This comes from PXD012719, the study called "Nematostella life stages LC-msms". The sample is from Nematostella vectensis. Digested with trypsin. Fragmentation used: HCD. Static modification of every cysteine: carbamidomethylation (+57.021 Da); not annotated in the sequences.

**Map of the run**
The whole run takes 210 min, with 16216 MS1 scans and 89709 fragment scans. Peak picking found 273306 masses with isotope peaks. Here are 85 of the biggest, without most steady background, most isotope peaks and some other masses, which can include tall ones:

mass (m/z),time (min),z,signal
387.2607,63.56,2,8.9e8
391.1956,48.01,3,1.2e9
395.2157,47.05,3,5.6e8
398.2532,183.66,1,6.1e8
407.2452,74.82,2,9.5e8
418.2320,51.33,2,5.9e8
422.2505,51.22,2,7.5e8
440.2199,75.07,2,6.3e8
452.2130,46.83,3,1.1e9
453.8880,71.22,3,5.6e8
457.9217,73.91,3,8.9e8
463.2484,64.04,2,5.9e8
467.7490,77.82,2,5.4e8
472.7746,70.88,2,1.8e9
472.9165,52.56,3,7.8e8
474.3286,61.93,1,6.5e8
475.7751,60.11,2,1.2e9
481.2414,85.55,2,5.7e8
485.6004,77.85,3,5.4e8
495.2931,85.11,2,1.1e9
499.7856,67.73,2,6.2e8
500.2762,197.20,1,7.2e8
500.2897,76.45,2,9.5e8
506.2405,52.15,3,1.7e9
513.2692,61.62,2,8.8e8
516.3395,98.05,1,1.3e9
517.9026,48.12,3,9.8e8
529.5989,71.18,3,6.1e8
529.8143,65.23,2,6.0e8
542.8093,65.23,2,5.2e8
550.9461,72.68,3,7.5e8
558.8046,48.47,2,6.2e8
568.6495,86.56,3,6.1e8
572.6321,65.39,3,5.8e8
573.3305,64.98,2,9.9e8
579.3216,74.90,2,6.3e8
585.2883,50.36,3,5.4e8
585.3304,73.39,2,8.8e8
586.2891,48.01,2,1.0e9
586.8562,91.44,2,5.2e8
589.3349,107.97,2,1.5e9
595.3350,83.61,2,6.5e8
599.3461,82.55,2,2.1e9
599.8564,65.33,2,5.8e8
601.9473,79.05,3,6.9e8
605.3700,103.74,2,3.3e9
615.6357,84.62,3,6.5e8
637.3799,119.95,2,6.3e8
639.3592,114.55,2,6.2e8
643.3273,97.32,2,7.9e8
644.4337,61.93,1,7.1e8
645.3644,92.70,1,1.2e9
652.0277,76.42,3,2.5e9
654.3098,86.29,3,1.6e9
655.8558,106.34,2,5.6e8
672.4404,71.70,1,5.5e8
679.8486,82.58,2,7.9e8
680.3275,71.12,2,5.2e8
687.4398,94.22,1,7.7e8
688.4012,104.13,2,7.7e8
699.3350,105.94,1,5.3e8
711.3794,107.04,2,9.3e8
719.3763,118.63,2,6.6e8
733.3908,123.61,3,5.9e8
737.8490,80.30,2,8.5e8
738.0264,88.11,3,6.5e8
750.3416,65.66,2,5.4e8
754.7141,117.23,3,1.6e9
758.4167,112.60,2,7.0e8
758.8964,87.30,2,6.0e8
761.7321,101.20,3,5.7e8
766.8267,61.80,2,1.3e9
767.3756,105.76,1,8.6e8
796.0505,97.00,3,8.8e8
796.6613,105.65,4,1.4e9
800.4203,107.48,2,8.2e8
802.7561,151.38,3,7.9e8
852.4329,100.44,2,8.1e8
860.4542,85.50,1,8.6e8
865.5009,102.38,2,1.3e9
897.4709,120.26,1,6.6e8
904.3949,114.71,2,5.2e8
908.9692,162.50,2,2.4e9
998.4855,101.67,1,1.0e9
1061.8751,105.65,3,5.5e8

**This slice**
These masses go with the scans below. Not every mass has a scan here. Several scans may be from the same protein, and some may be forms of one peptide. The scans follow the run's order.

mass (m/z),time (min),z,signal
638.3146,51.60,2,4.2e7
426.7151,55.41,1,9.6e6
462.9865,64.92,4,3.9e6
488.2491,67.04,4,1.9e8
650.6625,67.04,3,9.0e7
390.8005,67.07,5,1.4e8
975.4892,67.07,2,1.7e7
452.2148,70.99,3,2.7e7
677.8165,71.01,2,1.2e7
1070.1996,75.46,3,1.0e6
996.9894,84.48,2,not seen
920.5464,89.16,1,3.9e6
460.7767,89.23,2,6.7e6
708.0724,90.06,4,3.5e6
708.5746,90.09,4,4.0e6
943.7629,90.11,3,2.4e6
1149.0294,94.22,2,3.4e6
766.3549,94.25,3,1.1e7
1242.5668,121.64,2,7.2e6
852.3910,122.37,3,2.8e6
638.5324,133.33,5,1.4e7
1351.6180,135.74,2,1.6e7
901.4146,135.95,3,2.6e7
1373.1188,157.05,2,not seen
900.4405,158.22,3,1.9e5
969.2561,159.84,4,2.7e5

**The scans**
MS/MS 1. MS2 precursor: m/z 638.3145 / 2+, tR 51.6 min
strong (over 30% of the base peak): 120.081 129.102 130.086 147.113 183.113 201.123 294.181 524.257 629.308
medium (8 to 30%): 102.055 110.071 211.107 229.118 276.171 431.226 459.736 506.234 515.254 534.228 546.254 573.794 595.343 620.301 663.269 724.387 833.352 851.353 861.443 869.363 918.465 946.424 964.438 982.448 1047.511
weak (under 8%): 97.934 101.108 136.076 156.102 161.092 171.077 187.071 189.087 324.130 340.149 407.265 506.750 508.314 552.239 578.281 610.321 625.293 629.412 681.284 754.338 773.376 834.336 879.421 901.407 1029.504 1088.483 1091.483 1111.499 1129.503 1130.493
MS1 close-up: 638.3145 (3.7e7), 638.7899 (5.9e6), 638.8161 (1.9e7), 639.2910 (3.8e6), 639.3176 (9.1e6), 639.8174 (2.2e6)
Fragment assignments:
ion	m/z
y1+ +K	147.113
y2+ +F	294.181
y3+ +L	407.265
y4+ +T	508.314
y5+ +S	595.343
y6+ +E	724.387
y7+ +H	861.443
y7++	431.226
y8+ +G	918.465
y8++	459.736
y9+ +E	1047.511
y9++	524.257
y10++ +V	573.794
b2+ +EV	229.118
b5+ +EGH	552.239
b6+ +E	681.284
b8+ +ST	869.363
b9+ +L	982.448
b10+ +F	1129.503
y1-H2O+	129.102
y1-NH3+	130.086
y2-H2O+	276.171
y9-H2O+	1029.504
y9-H2O++	515.254
b2-H2O+	211.107
b3-H2O+	340.149
b5-H2O+	534.228
b6-H2O+	663.269
b8-H2O+	851.353
b9-H2O+	964.438
b10-H2O+	1111.499
a1+	102.055
a2+	201.123
precursor-H2O++	629.308
internal ST-CO	161.092
internal ST-H2O	171.077
internal EG	187.071
internal ST	189.087
internal EGH	324.130
imm(K)	101.108
imm(H)	110.071
imm(F)	120.081
Proposed sequence: EVEGHESTLFK [confident]

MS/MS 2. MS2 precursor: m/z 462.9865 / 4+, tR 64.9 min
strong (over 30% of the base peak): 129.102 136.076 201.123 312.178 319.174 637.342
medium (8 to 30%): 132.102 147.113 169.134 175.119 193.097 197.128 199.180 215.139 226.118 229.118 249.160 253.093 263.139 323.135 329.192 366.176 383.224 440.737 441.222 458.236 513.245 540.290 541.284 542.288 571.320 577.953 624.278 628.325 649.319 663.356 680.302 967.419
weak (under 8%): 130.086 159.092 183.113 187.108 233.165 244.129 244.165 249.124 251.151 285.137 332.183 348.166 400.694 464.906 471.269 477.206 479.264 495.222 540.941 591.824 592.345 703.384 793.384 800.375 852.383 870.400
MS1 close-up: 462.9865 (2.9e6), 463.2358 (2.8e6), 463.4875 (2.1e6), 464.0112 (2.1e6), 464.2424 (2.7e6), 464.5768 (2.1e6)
Fragment assignments:
ion	m/z
y1+ +R	175.119
y2+ +H	312.178
y3+ +E	441.222
y4+ +V	540.290
y5+ +P	637.342
y5++	319.174
y6++ +K	383.224
y7++ +D	440.737
y10++ +FLD	628.325
y11+++ +H	464.906
y13+++ +LD	540.941
b2+ +VE	229.118
a2+	201.123
internal LDH	366.176
internal ELDH	495.222
internal LDHF	513.245
Proposed sequence: VELDHFLDDKPVEHR [confident]

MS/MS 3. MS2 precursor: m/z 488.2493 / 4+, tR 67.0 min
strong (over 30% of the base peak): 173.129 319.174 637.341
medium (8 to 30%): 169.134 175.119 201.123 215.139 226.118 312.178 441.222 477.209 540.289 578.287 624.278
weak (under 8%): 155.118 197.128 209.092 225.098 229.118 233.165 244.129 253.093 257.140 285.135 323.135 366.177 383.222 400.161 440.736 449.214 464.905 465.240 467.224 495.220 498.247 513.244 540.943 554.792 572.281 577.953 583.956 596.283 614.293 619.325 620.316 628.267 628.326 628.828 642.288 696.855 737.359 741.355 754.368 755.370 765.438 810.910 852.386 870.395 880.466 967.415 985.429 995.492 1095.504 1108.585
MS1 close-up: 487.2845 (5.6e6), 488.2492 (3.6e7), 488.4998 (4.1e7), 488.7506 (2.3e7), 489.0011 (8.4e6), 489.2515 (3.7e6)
Against scan 2, this peptide measures about 101.05 Da heavier. The peaks in common include scan 2's y4+, y5+, y5++, y6++, y7++, y10++, y11+++ and y13+++.
Fragment assignments:
ion	m/z
y1+ +R	175.119
y2+ +H	312.178
y3+ +E	441.222
y4+ +V	540.289
y5+ +P	637.341
y5++	319.174
y6+ +K	765.438
y6++	383.222
y7+ +D	880.466
y7++	440.736
y8+ +D	995.492
y8++	498.247
y9+ +L	1108.585
y9++	554.792
y10++ +F	628.326
y11++ +H	696.855
y11+++	464.905
y12++ +D	754.368
y13++ +L	810.910
y13+++	540.943
y14+++ +E	583.956
b2+ +TV	201.123
y5-H2O+	619.325
y5-NH3+	620.316
a2+	173.129
internal PV-CO	169.134
internal PV	197.128
internal DH-CO	225.098
internal VE	229.118
internal DK	244.129
internal DH	253.093
internal HF-CO	257.140
internal HF	285.135
internal LDH	366.177
internal DHF	400.161
internal ELDH	495.220
internal LDHF	513.244
y11+++ iso1	465.240
y10++ iso1	628.828
Proposed sequence: TVELDHFLDDKPVEHR [confident]

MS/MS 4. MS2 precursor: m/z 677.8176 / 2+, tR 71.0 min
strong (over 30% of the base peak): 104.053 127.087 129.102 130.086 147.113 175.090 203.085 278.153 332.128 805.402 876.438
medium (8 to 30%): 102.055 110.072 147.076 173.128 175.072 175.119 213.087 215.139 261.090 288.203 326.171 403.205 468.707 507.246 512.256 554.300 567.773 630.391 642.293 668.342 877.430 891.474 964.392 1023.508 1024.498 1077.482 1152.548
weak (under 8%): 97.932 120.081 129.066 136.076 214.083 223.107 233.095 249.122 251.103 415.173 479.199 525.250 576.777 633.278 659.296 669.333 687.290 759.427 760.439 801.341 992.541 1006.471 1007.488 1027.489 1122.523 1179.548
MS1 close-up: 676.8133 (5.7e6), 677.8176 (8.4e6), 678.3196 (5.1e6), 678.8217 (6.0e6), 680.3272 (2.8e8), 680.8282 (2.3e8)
Fragment assignments:
ion	m/z
y1+ +K	147.113
y2+ +M	278.153
y4+ +YL	554.300
y5+ +N	668.342
y6+ +H	805.402
y6++	403.205
y7+ +A	876.438
y8+ +F	1023.508
y8++	512.256
y9+ +E	1152.548
y9++	576.777
y10++ +M	642.293
b2+ +AM	203.085
b3+ +E	332.128
b4+ +F	479.199
b6+ +AH	687.290
b7+ +N	801.341
b8+ +Y	964.392
b9+ +L	1077.482
y1-H2O+	129.102
y1-NH3+	130.086
y8-NH3+	1006.471
y9-H2O++	567.773
a2+	175.090
a6+	659.296
internal ME-CO	233.095
internal ME	261.090
internal HNY	415.173
imm(E)	102.055
imm(M)	104.053
imm(H)	110.072
imm(F)	120.081
imm(Y)	136.076
Proposed sequence: AMEFAHNYLMK [confident]

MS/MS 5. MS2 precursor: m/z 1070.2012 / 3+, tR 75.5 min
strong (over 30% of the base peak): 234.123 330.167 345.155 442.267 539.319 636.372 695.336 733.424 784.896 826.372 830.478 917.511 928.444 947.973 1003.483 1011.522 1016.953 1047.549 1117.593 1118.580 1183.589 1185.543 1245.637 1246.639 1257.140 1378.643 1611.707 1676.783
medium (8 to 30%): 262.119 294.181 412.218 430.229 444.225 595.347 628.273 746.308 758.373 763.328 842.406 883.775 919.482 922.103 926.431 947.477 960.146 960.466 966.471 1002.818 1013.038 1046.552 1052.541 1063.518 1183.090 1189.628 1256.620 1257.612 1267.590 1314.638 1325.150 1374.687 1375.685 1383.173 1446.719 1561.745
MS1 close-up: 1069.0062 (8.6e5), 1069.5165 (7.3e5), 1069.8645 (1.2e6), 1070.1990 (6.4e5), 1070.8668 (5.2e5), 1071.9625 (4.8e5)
Fragment assignments:
ion	m/z
y2+ +FK	294.181
y5+ +STL	595.347
y13++	784.896
y16++ +PVE	947.477
y17++ +K	1011.522
y20++ +LDD	1183.090
y21++ +F	1256.620
y22++ +H	1325.150
b3+ +TVE	330.167
b6+ +LDH	695.336
b7+ +F	842.406
b10+ +LDD	1185.543
b16++	966.471
y11-H2O+	1257.612
precursor-H2O+++	1063.518
y16++ iso1	947.973
y20++ iso1	1183.589
Proposed sequence: TVELDHFLDDKPVEHREVEGHESTLFK with an M+2 precursor [probable]

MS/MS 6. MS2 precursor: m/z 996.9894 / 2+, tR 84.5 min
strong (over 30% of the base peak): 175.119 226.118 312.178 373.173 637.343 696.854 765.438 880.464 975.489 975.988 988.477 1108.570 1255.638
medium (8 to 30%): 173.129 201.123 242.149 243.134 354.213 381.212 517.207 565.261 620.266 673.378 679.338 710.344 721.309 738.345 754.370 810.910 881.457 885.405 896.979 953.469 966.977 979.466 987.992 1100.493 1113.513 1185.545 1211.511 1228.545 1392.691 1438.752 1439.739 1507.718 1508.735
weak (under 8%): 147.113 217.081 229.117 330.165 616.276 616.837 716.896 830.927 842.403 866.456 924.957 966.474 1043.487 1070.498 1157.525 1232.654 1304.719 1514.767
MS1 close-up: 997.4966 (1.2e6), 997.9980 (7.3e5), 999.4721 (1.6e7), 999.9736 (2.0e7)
Relative to scan 3, the neutral mass is about 43.00 Da heavier. Shared peaks include scan 3's y2+, y5+, y6+, y7+, y9+, y11++, y12++ and y13++.
Fragment assignments:
ion	m/z
y1+ +R	175.119
y2+ +H	312.178
y5+ +PVE	637.343
y6+ +K	765.438
y7+ +D	880.464
y9+ +LD	1108.570
y10+ +F	1255.638
y11+ +H	1392.691
y11++	696.854
y12+ +D	1507.718
y12++	754.370
y13++ +L	810.910
y15++ +VE	924.957
b3+ +(+43.01)-TVE	373.173
b6+ +LDH	738.345
b7+ +F	885.405
b9+ +LD	1113.513
b10+ +D	1228.545
b2-H2O+	226.118
a6+	710.344
precursor-H2O++	987.992
precursor-NH3++	988.477
internal VE-CO	201.123
internal VE	229.117
internal EL	243.134
Proposed sequence: (+43.01)-TVELDHFLDDKPVEHR [probable]

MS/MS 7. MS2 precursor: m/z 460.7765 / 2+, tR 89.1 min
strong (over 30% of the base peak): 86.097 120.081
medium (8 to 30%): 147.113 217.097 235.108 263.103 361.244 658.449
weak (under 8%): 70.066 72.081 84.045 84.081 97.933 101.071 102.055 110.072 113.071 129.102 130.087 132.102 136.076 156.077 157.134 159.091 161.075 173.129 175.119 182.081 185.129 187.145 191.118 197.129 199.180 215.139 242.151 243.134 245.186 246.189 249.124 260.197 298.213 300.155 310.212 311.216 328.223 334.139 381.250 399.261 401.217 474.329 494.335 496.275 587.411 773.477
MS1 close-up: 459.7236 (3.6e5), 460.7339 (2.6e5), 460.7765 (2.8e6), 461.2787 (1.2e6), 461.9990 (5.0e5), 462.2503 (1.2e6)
Fragment assignments:
ion	m/z
y1+ +K	147.113
y2+ +L	260.197
y3+ +T	361.244
y4+ +I	474.329
y5+ +L	587.411
y6+ +A	658.449
y7+ +D	773.477
b2+ +FD	263.103
b3+ +A	334.139
y1-H2O+	129.102
y1-NH3+	130.087
a2+	235.108
internal AL-CO	157.134
internal AL	185.129
internal IT-CO	187.145
internal IT-H2O	197.129
internal IT	215.139
internal ALI	298.213
internal DAL	300.155
internal LIT-H2O	310.212
internal LIT	328.223
internal ALIT	399.261
imm(K-NH3)	84.081
imm(L/I)	86.097
imm(F)	120.081
Proposed sequence: FDALITLK [confident]

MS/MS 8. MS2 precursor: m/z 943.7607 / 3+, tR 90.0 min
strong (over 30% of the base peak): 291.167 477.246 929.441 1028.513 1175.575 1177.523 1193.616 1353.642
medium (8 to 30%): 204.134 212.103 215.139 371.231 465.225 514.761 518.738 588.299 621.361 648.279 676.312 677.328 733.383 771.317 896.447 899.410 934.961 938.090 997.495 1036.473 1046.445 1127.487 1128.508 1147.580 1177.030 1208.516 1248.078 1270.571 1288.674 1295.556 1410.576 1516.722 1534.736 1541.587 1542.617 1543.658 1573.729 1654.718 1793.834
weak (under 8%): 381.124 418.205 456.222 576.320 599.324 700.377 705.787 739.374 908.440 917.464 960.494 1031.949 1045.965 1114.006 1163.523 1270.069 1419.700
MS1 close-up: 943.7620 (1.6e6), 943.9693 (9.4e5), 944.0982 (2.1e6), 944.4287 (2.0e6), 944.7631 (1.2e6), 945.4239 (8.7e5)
Fragment assignments:
ion	m/z
y2+ +GK	204.134
y3+ +S	291.167
y4+ +W	477.246
y5+ +V	576.320
y6+ +Y	739.374
y7+ +C	899.410
y8+ +H	1036.473
y8++	518.738
y10+ +GD	1208.516
y11+ +S	1295.556
y11++	648.279
y12+ +D	1410.576
y12++	705.787
y13+ +M	1541.587
y13++	771.317
y14+ +I	1654.718
b5+	599.324
b6+ +T	700.377
b8+ +ND	929.441
b8++	465.225
b9+ +V	1028.513
b9++	514.761
b10+ +F	1175.575
b10++	588.299
b11+ +I	1288.674
b12+ +M	1419.700
b13+ +D	1534.736
b16+ +SGD	1793.834
b18++ +HC	1045.965
b19++ +Y	1127.487
b20++ +V	1177.030
b21++ +W	1270.069
b8-H2O++	456.222
b13-H2O+	1516.722
precursor-NH3+++	938.090
b21++ iso1	1270.571
Proposed sequence: RSQLNTNDVFIMDSGDHCYVWSGK [confident]

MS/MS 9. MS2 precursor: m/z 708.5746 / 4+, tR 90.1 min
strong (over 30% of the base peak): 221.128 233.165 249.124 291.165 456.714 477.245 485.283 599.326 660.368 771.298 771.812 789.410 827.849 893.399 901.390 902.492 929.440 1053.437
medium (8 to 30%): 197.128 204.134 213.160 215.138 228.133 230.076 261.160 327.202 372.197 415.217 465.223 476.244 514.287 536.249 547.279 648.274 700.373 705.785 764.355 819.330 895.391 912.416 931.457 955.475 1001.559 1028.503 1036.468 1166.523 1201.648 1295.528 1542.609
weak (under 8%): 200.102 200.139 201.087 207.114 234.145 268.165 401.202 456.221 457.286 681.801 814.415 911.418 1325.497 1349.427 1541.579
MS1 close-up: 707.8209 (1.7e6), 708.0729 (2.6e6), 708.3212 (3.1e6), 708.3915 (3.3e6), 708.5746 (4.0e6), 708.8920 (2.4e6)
Fragment assignments:
ion	m/z
y2+ +GK	204.134
y3+ +S	291.165
y4+ +W	477.245
y8+	1036.468
y11+ +SGD	1295.528
y11++	648.274
y12++ +D	705.785
y13++ +M	771.298
y14++ +I	827.849
y15++ +F	901.390
b3+ +RSQ	372.197
b4+ +L	485.283
b5+ +N	599.326
b6+ +T	700.373
b7+ +N	814.415
b8+ +D	929.440
b8++	465.223
b9+ +V	1028.503
y14-NH3++	819.330
b8-H2O+	911.418
b8-NH3+	912.416
b8-H2O++	456.221
b8-NH3++	456.714
a4+	457.286
internal LN-CO	200.139
internal LN	228.133
internal ND	230.076
internal FI-CO	233.165
internal FI	261.160
internal YVWS	536.249
Proposed sequence: RSQLNTNDVFIMDSGDHCYVWSGK with an M+2 precursor [confident]

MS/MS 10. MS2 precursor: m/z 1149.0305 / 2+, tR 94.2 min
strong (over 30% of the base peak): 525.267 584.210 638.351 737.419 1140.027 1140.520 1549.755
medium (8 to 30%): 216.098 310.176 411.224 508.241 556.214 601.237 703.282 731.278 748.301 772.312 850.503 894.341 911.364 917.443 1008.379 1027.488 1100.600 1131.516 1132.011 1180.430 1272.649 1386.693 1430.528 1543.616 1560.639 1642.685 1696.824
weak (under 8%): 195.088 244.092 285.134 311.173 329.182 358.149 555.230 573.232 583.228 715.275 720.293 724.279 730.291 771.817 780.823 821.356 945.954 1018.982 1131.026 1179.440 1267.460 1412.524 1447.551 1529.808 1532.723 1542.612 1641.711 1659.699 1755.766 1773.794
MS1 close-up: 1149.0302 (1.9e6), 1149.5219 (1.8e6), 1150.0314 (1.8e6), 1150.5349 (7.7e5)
Fragment assignments:
ion	m/z
y2+ +YK	310.176
y3+ +T	411.224
y4+ +N	525.267
y5+ +L	638.351
y6+ +V	737.419
y7+ +I	850.503
y9+ +SY	1100.600
y11+ +GD	1272.649
y12+ +N	1386.693
y13+ +Y	1549.755
y14+ +F	1696.824
y15++ +H	917.443
y16++ +G	945.954
y17++ +Y	1027.488
b2+ +QD	244.092
b5+ +YGH	601.237
b6+ +F	748.301
b7+ +Y	911.364
b12+	1447.551
b12++	724.279
b13+ +I	1560.639
b13++	780.823
b14+ +V	1659.699
y4-NH3+	508.241
y13-NH3+	1532.723
y17-NH3++	1018.982
b5-H2O+	583.228
b5-NH3+	584.210
b6-H2O+	730.291
b6-NH3+	731.278
b7-NH3+	894.341
b8-NH3+	1008.379
b10-H2O+	1179.440
b10-NH3+	1180.430
b11-NH3+	1267.460
b12-NH3+	1430.528
b12-H2O++	715.275
b13-NH3+	1543.616
b13-H2O++	771.817
b13-NH3++	772.312
b14-H2O+	1641.711
b14-NH3+	1642.685
b14-H2O++	821.356
b15-NH3+	1755.766
a2+	216.098
precursor-H2O++	1140.027
precursor-NH3++	1140.520
internal GH	195.088
internal HF	285.134
internal LNT-H2O	311.173
internal LNT	329.182
internal YGH	358.149
Proposed sequence: QDYGHFYNGDSYIVLNTYK [confident]

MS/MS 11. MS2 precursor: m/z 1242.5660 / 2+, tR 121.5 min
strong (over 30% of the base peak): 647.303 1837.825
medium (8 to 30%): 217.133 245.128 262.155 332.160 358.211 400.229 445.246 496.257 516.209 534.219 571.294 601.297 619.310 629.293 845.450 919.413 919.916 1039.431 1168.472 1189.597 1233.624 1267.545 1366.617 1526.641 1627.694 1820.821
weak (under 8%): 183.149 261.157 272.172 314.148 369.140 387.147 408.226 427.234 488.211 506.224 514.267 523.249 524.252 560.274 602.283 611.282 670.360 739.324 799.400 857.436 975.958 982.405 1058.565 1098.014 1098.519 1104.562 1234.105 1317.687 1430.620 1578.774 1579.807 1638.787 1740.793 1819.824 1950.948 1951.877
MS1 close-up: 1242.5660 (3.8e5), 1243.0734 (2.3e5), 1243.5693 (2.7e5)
Fragment assignments:
ion	m/z
y2+ +NK	261.157
y3+ +F	408.226
y4+ +D	523.249
y6+ +TD	739.324
y8+ +NE	982.405
y9+ +G	1039.431
y10+ +E	1168.472
y11+ +V	1267.545
y12+ +V	1366.617
y13+ +C	1526.641
y14+ +T	1627.694
y15+ +I	1740.793
y16+ +P	1837.825
y16++	919.413
y17+ +L	1950.948
y17++	975.958
y19++ +PF	1098.014
b4+	387.147
b5+ +F	534.219
b6+ +L	647.303
b8+ +PI	857.436
y4-NH3+	506.224
y16-H2O+	1819.824
y16-NH3+	1820.821
b4-H2O+	369.140
b5-H2O+	516.209
b6-H2O+	629.293
a6+	619.310
internal PF-CO	217.133
internal PF	245.128
internal SPF-H2O	314.148
internal SPF	332.160
internal PFL	358.211
internal SPFL	445.246
internal PITCV	571.294
internal PITCVV	670.360
y16++ iso1	919.916
y19++ iso1	1098.519
Proposed sequence: SDSPFLPITCVVEGNETDDFNK [confident]

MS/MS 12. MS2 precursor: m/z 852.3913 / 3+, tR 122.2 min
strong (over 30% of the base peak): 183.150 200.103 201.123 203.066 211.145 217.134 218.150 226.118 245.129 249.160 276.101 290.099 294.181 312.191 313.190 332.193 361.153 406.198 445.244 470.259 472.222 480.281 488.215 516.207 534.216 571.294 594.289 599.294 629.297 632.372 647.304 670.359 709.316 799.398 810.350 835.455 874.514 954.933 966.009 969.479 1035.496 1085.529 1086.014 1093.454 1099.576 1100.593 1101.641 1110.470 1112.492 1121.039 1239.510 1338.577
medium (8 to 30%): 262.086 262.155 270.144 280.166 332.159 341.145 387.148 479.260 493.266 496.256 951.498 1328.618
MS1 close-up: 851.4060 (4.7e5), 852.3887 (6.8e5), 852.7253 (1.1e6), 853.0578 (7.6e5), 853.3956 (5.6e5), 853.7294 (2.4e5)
Relative to scan 11, the neutral mass is about 71.03 Da heavier. Shared peaks include scan 11's b4+, b5+ and b6+. Moved by the same mass: that scan's y2+ to 332.193 (y3+ here), y3+ to 479.260 (y4+ here), y4+ to 594.289 (y5+ here), y9+ to 1110.470 (y10+ here), y10+ to 1239.510 (y11+ here).
Fragment assignments:
ion	m/z
y2+ +KA	218.150
y3+ +N	332.193
y4+ +F	479.260
y5+ +D	594.289
y6+ +D	709.316
y10+	1110.470
y11+ +E	1239.510
y12+ +V	1338.577
y17++	954.933
b2+ +SD	203.066
b3+ +S	290.099
b4+ +P	387.148
b5+ +F	534.216
b6+ +L	647.304
y2-NH3+	201.123
y10-NH3+	1093.454
b5-H2O+	516.207
b6-H2O+	629.297
internal PIT-H2O	294.181
internal PIT	312.191
internal SPF	332.159
internal TCV	361.153
internal SPFL	445.244
internal PITC	472.222
internal CVVE	488.215
internal PITCV	571.294
internal PITCVV	670.359
Proposed sequence: SDSPFLPITCVVEGNETDDFNKA [confident]

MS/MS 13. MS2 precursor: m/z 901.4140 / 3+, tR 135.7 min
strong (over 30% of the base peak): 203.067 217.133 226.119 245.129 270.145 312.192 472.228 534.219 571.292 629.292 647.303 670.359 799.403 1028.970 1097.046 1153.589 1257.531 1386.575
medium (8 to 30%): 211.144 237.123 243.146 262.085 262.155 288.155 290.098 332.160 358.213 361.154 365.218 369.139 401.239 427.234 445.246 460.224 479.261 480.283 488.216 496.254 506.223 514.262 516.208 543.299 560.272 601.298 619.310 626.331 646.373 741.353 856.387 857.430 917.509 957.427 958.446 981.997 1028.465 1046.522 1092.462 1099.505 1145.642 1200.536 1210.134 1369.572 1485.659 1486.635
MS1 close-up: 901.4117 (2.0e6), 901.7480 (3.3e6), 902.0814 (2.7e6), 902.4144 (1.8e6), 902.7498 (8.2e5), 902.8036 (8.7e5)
Compared with scan 12, the neutral mass is about 147.07 Da heavier. Shared peaks include that scan's b2+, b3+, b5+ and b6+. Shifted by that mass: scan 12's y2+ to 365.218 (y3+ here), y3+ to 479.261 (y4+ here), y4+ to 626.331 (y5+ here), y5+ to 741.353 (y6+ here), y6+ to 856.387 (y7+ here).
Fragment assignments:
ion	m/z
y2+ +AF	237.123
y3+ +K	365.218
y4+ +N	479.261
y5+ +F	626.331
y6+ +D	741.353
y7+ +D	856.387
y8+ +T	957.427
y10+ +NE	1200.536
y11+ +G	1257.531
y12+ +E	1386.575
y13+ +V	1485.659
y18++	1028.465
b2+ +SD	203.067
b3+ +S	290.098
b5+ +PF	534.219
b6+ +L	647.303
b8+ +PI	857.430
y12-NH3+	1369.572
b4-H2O+	369.139
b5-H2O+	516.208
b6-H2O+	629.292
a5+	506.223
a6+	619.310
internal PIT	312.192
internal SPF	332.160
internal PFL	358.213
internal TCV	361.154
internal SPFL	445.246
internal TCVV	460.224
internal CVVE	488.216
internal PITCV	571.292
internal PITCVV	670.359
y18++ iso1	1028.970
Proposed sequence: SDSPFLPITCVVEGNETDDFNKAF [confident]

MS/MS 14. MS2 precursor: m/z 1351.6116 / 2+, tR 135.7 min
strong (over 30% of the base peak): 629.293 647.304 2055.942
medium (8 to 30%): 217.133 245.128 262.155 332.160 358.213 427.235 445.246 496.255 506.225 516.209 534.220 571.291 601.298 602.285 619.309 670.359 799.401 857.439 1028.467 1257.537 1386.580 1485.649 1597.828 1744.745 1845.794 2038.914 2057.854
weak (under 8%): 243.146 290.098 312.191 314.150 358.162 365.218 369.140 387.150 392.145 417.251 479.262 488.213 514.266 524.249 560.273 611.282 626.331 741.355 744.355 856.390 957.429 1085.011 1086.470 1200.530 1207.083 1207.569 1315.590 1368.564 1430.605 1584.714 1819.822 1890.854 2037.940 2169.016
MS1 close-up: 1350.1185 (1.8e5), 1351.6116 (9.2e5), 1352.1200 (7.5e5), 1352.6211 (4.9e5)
Same neutral mass as scan 13, in a different charge state and at about the same time. Recurring here: that scan's y5+, y6+, y7+, y8+, y11+, y12+, y13+ and y18++.
Fragment assignments:
ion	m/z
y3+ +KAF	365.218
y4+ +N	479.262
y5+ +F	626.331
y6+ +D	741.355
y7+ +D	856.390
y8+ +T	957.429
y9+ +E	1086.470
y11+ +GN	1257.537
y12+ +E	1386.580
y13+ +V	1485.649
y14+ +V	1584.714
y15+ +C	1744.745
y16+ +T	1845.794
y18+ +PI	2055.942
y18++	1028.467
y19+ +L	2169.016
y19++	1085.011
b3+ +SDS	290.098
b4+ +P	387.150
b5+ +F	534.220
b6+ +L	647.304
b7+ +P	744.355
b8+ +I	857.439
y12-H2O+	1368.564
y18-NH3+	2038.914
b4-H2O+	369.140
b5-H2O+	516.209
b6-H2O+	629.293
a5+	506.225
a6+	619.309
internal PF-CO	217.133
internal NK	243.146
internal PF	245.128
internal PIT	312.191
internal SPF-H2O	314.150
internal SPF	332.160
internal PFL	358.213
internal SPFL	445.246
internal CVVE	488.213
internal PITCV	571.291
internal PITCVV	670.359
Proposed sequence: SDSPFLPITCVVEGNETDDFNKAF [probable]

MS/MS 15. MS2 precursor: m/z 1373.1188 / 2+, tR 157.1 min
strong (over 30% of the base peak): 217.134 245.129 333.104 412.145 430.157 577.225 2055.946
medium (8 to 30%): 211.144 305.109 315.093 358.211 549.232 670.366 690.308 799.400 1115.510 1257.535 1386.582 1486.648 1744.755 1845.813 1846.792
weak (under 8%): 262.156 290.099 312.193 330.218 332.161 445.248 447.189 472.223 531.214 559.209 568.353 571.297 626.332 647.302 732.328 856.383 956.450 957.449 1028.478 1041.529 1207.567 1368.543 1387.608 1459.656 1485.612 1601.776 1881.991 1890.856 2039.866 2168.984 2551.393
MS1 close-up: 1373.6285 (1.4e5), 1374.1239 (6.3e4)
Fragment assignments:
ion	m/z
y5+	626.332
y7+ +DD	856.383
y8+ +T	957.449
y11+ +GNE	1257.535
y12+ +E	1386.582
y15+ +CVV	1744.755
y16+ +T	1845.813
y18+ +PI	2055.946
y18++	1028.478
y19+ +L	2168.984
b3+ +(+43.01)-SDS	333.104
b4+ +P	430.157
b5+ +F	577.225
b6+ +L	690.308
b3-H2O+	315.093
b4-H2O+	412.145
b5-H2O+	559.209
a3+	305.109
a5+	549.232
internal LP	211.144
internal PF-CO	217.134
internal PF	245.129
internal PIT	312.193
internal SPF	332.161
internal PFL	358.211
internal SPFL	445.248
internal DSPF	447.189
internal PITC	472.223
internal PFLPI	568.353
Proposed sequence: (+43.01)-SDSPFLPITCVVEGNETDDFNKAF [possible]

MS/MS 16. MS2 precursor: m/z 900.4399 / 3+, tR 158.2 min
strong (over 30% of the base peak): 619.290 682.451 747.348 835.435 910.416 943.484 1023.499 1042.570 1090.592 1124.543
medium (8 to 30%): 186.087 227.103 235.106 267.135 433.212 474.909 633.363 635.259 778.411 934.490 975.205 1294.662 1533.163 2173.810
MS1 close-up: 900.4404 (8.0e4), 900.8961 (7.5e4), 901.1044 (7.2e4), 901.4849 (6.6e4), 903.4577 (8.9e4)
Fragment assignments:
ion	m/z
y4+	433.212
y5+ +W	619.290
y6+ +Q	747.348
y7+ +Y	910.416
y8+ +L	1023.499
y9+ +T	1124.543
y11+ +GL	1294.662
b2+ +AN	186.087
Proposed sequence: ANMNN(+0.98)GDVFIVDLGLTLYQWNGSR with an M+1 precursor [possible]; else ANMNNGDVFIVDLGLTLYQWNGSR with an M+2 precursor [unlikely]; else ANMN(+0.98)NGDVFIVDLGLTLYQWNGSR with an M+1 precursor [unlikely]
Deamidation and a 13C precursor both add about 1 Da.

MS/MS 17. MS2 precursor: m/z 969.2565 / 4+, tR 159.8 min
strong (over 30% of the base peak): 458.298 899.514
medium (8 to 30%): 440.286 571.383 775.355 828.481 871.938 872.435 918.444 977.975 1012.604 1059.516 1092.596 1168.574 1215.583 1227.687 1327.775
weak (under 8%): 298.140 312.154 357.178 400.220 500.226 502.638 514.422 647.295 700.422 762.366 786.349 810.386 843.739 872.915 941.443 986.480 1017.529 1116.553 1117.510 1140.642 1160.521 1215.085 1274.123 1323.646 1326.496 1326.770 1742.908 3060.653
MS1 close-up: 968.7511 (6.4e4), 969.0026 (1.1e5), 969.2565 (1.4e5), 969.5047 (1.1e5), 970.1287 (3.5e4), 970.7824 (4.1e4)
Fragment assignments:
ion	m/z
y4+	458.298
y5+ +L	571.383
y6+ +E	700.422
y7+ +Q	828.481
y8+ +A	899.514
y9+ +L	1012.604
y11+ +SQ	1227.687
y12+ +V	1326.770
b4+	500.226
b5+ +F	647.295
b6+ +Q	775.355
b10+	1160.521
b15++	871.938
b17++ +PD	977.975
b18++ +Y	1059.516
y4-H2O+	440.286
b21-H2O++	1215.085
b21-NH3++	1215.583
internal SQLA	400.220
b15++ iso1	872.435
y12+ iso1	1327.775
Proposed sequence: SQHFFQPSSNPFKPLPDYLESVVSQLAQELPTLK with an M+2 precursor [probable]

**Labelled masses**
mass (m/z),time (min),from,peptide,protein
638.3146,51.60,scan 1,EVEGHESTLFK,Gelsolin-like domain-containing protein (A7RZ87)
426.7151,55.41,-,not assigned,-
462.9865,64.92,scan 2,VELDHFLDDKPVEHR,Gelsolin-like domain-containing protein (A7RZ87)
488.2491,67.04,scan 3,TVELDHFLDDKPVEHR,Gelsolin-like domain-containing protein (A7RZ87)
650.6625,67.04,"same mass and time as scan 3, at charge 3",TVELDHFLDDKPVEHR,Gelsolin-like domain-containing protein (A7RZ87)
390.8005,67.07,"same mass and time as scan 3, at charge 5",TVELDHFLDDKPVEHR,Gelsolin-like domain-containing protein (A7RZ87)
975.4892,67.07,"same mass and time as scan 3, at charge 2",TVELDHFLDDKPVEHR,Gelsolin-like domain-containing protein (A7RZ87)
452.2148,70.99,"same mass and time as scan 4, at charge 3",AMEFAHNYLMK,Gelsolin-like domain-containing protein (A7RZ87)
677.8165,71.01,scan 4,AMEFAHNYLMK,Gelsolin-like domain-containing protein (A7RZ87)
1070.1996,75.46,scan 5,TVELDHFLDDKPVEHREVEGHESTLFK with an M+2 precursor,Gelsolin-like domain-containing protein (A7RZ87)
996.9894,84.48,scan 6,(+43.01)-TVELDHFLDDKPVEHR,Gelsolin-like domain-containing protein (A7RZ87)
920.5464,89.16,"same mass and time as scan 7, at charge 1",FDALITLK,Gelsolin-like domain-containing protein (A7RZ87)
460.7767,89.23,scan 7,FDALITLK,Gelsolin-like domain-containing protein (A7RZ87)
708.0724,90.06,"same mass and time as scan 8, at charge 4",RSQLNTNDVFIMDSGDHCYVWSGK,Gelsolin-like domain-containing protein (A7RZ87)
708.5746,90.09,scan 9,RSQLNTNDVFIMDSGDHCYVWSGK with an M+2 precursor,Gelsolin-like domain-containing protein (A7RZ87)
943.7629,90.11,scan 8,RSQLNTNDVFIMDSGDHCYVWSGK,Gelsolin-like domain-containing protein (A7RZ87)
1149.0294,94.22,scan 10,QDYGHFYNGDSYIVLNTYK,Gelsolin-like domain-containing protein (A7RZ87)
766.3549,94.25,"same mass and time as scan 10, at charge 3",QDYGHFYNGDSYIVLNTYK,Gelsolin-like domain-containing protein (A7RZ87)
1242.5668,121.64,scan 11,SDSPFLPITCVVEGNETDDFNK,Gelsolin-like domain-containing protein (A7RZ87)
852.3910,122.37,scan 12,SDSPFLPITCVVEGNETDDFNKA,Gelsolin-like domain-containing protein (A7RZ87)
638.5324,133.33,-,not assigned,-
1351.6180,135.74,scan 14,SDSPFLPITCVVEGNETDDFNKAF,Gelsolin-like domain-containing protein (A7RZ87)
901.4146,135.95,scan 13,SDSPFLPITCVVEGNETDDFNKAF,Gelsolin-like domain-containing protein (A7RZ87)
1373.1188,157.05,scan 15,(+43.01)-SDSPFLPITCVVEGNETDDFNKAF (only a guess),"Gelsolin-like domain-containing protein (A7RZ87), if the peptide is right"
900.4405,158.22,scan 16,ANMNN(+0.98)GDVFIVDLGLTLYQWNGSR with an M+1 precursor (uncertain),Gelsolin-like domain-containing protein (A7RZ87)
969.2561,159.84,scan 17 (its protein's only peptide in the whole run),SQHFFQPSSNPFKPLPDYLESVVSQLAQELPTLK with an M+2 precursor,THO complex subunit 1 (A7SY90) (rests on one peptide)

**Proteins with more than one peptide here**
- Scans 1, 2, 3, 4, 5, 6, 7, 8, 9, 10, 11, 12, 13, 14 and 16: 12 peptides of Gelsolin-like domain-containing protein (NEMVEDRAFT_v1g98719, A7RZ87). These scans cover residues 64-82, 117-143, 146-153, 192-215, 304-327 and 337-371 of its 371 residues. Scan 15 may belong here too.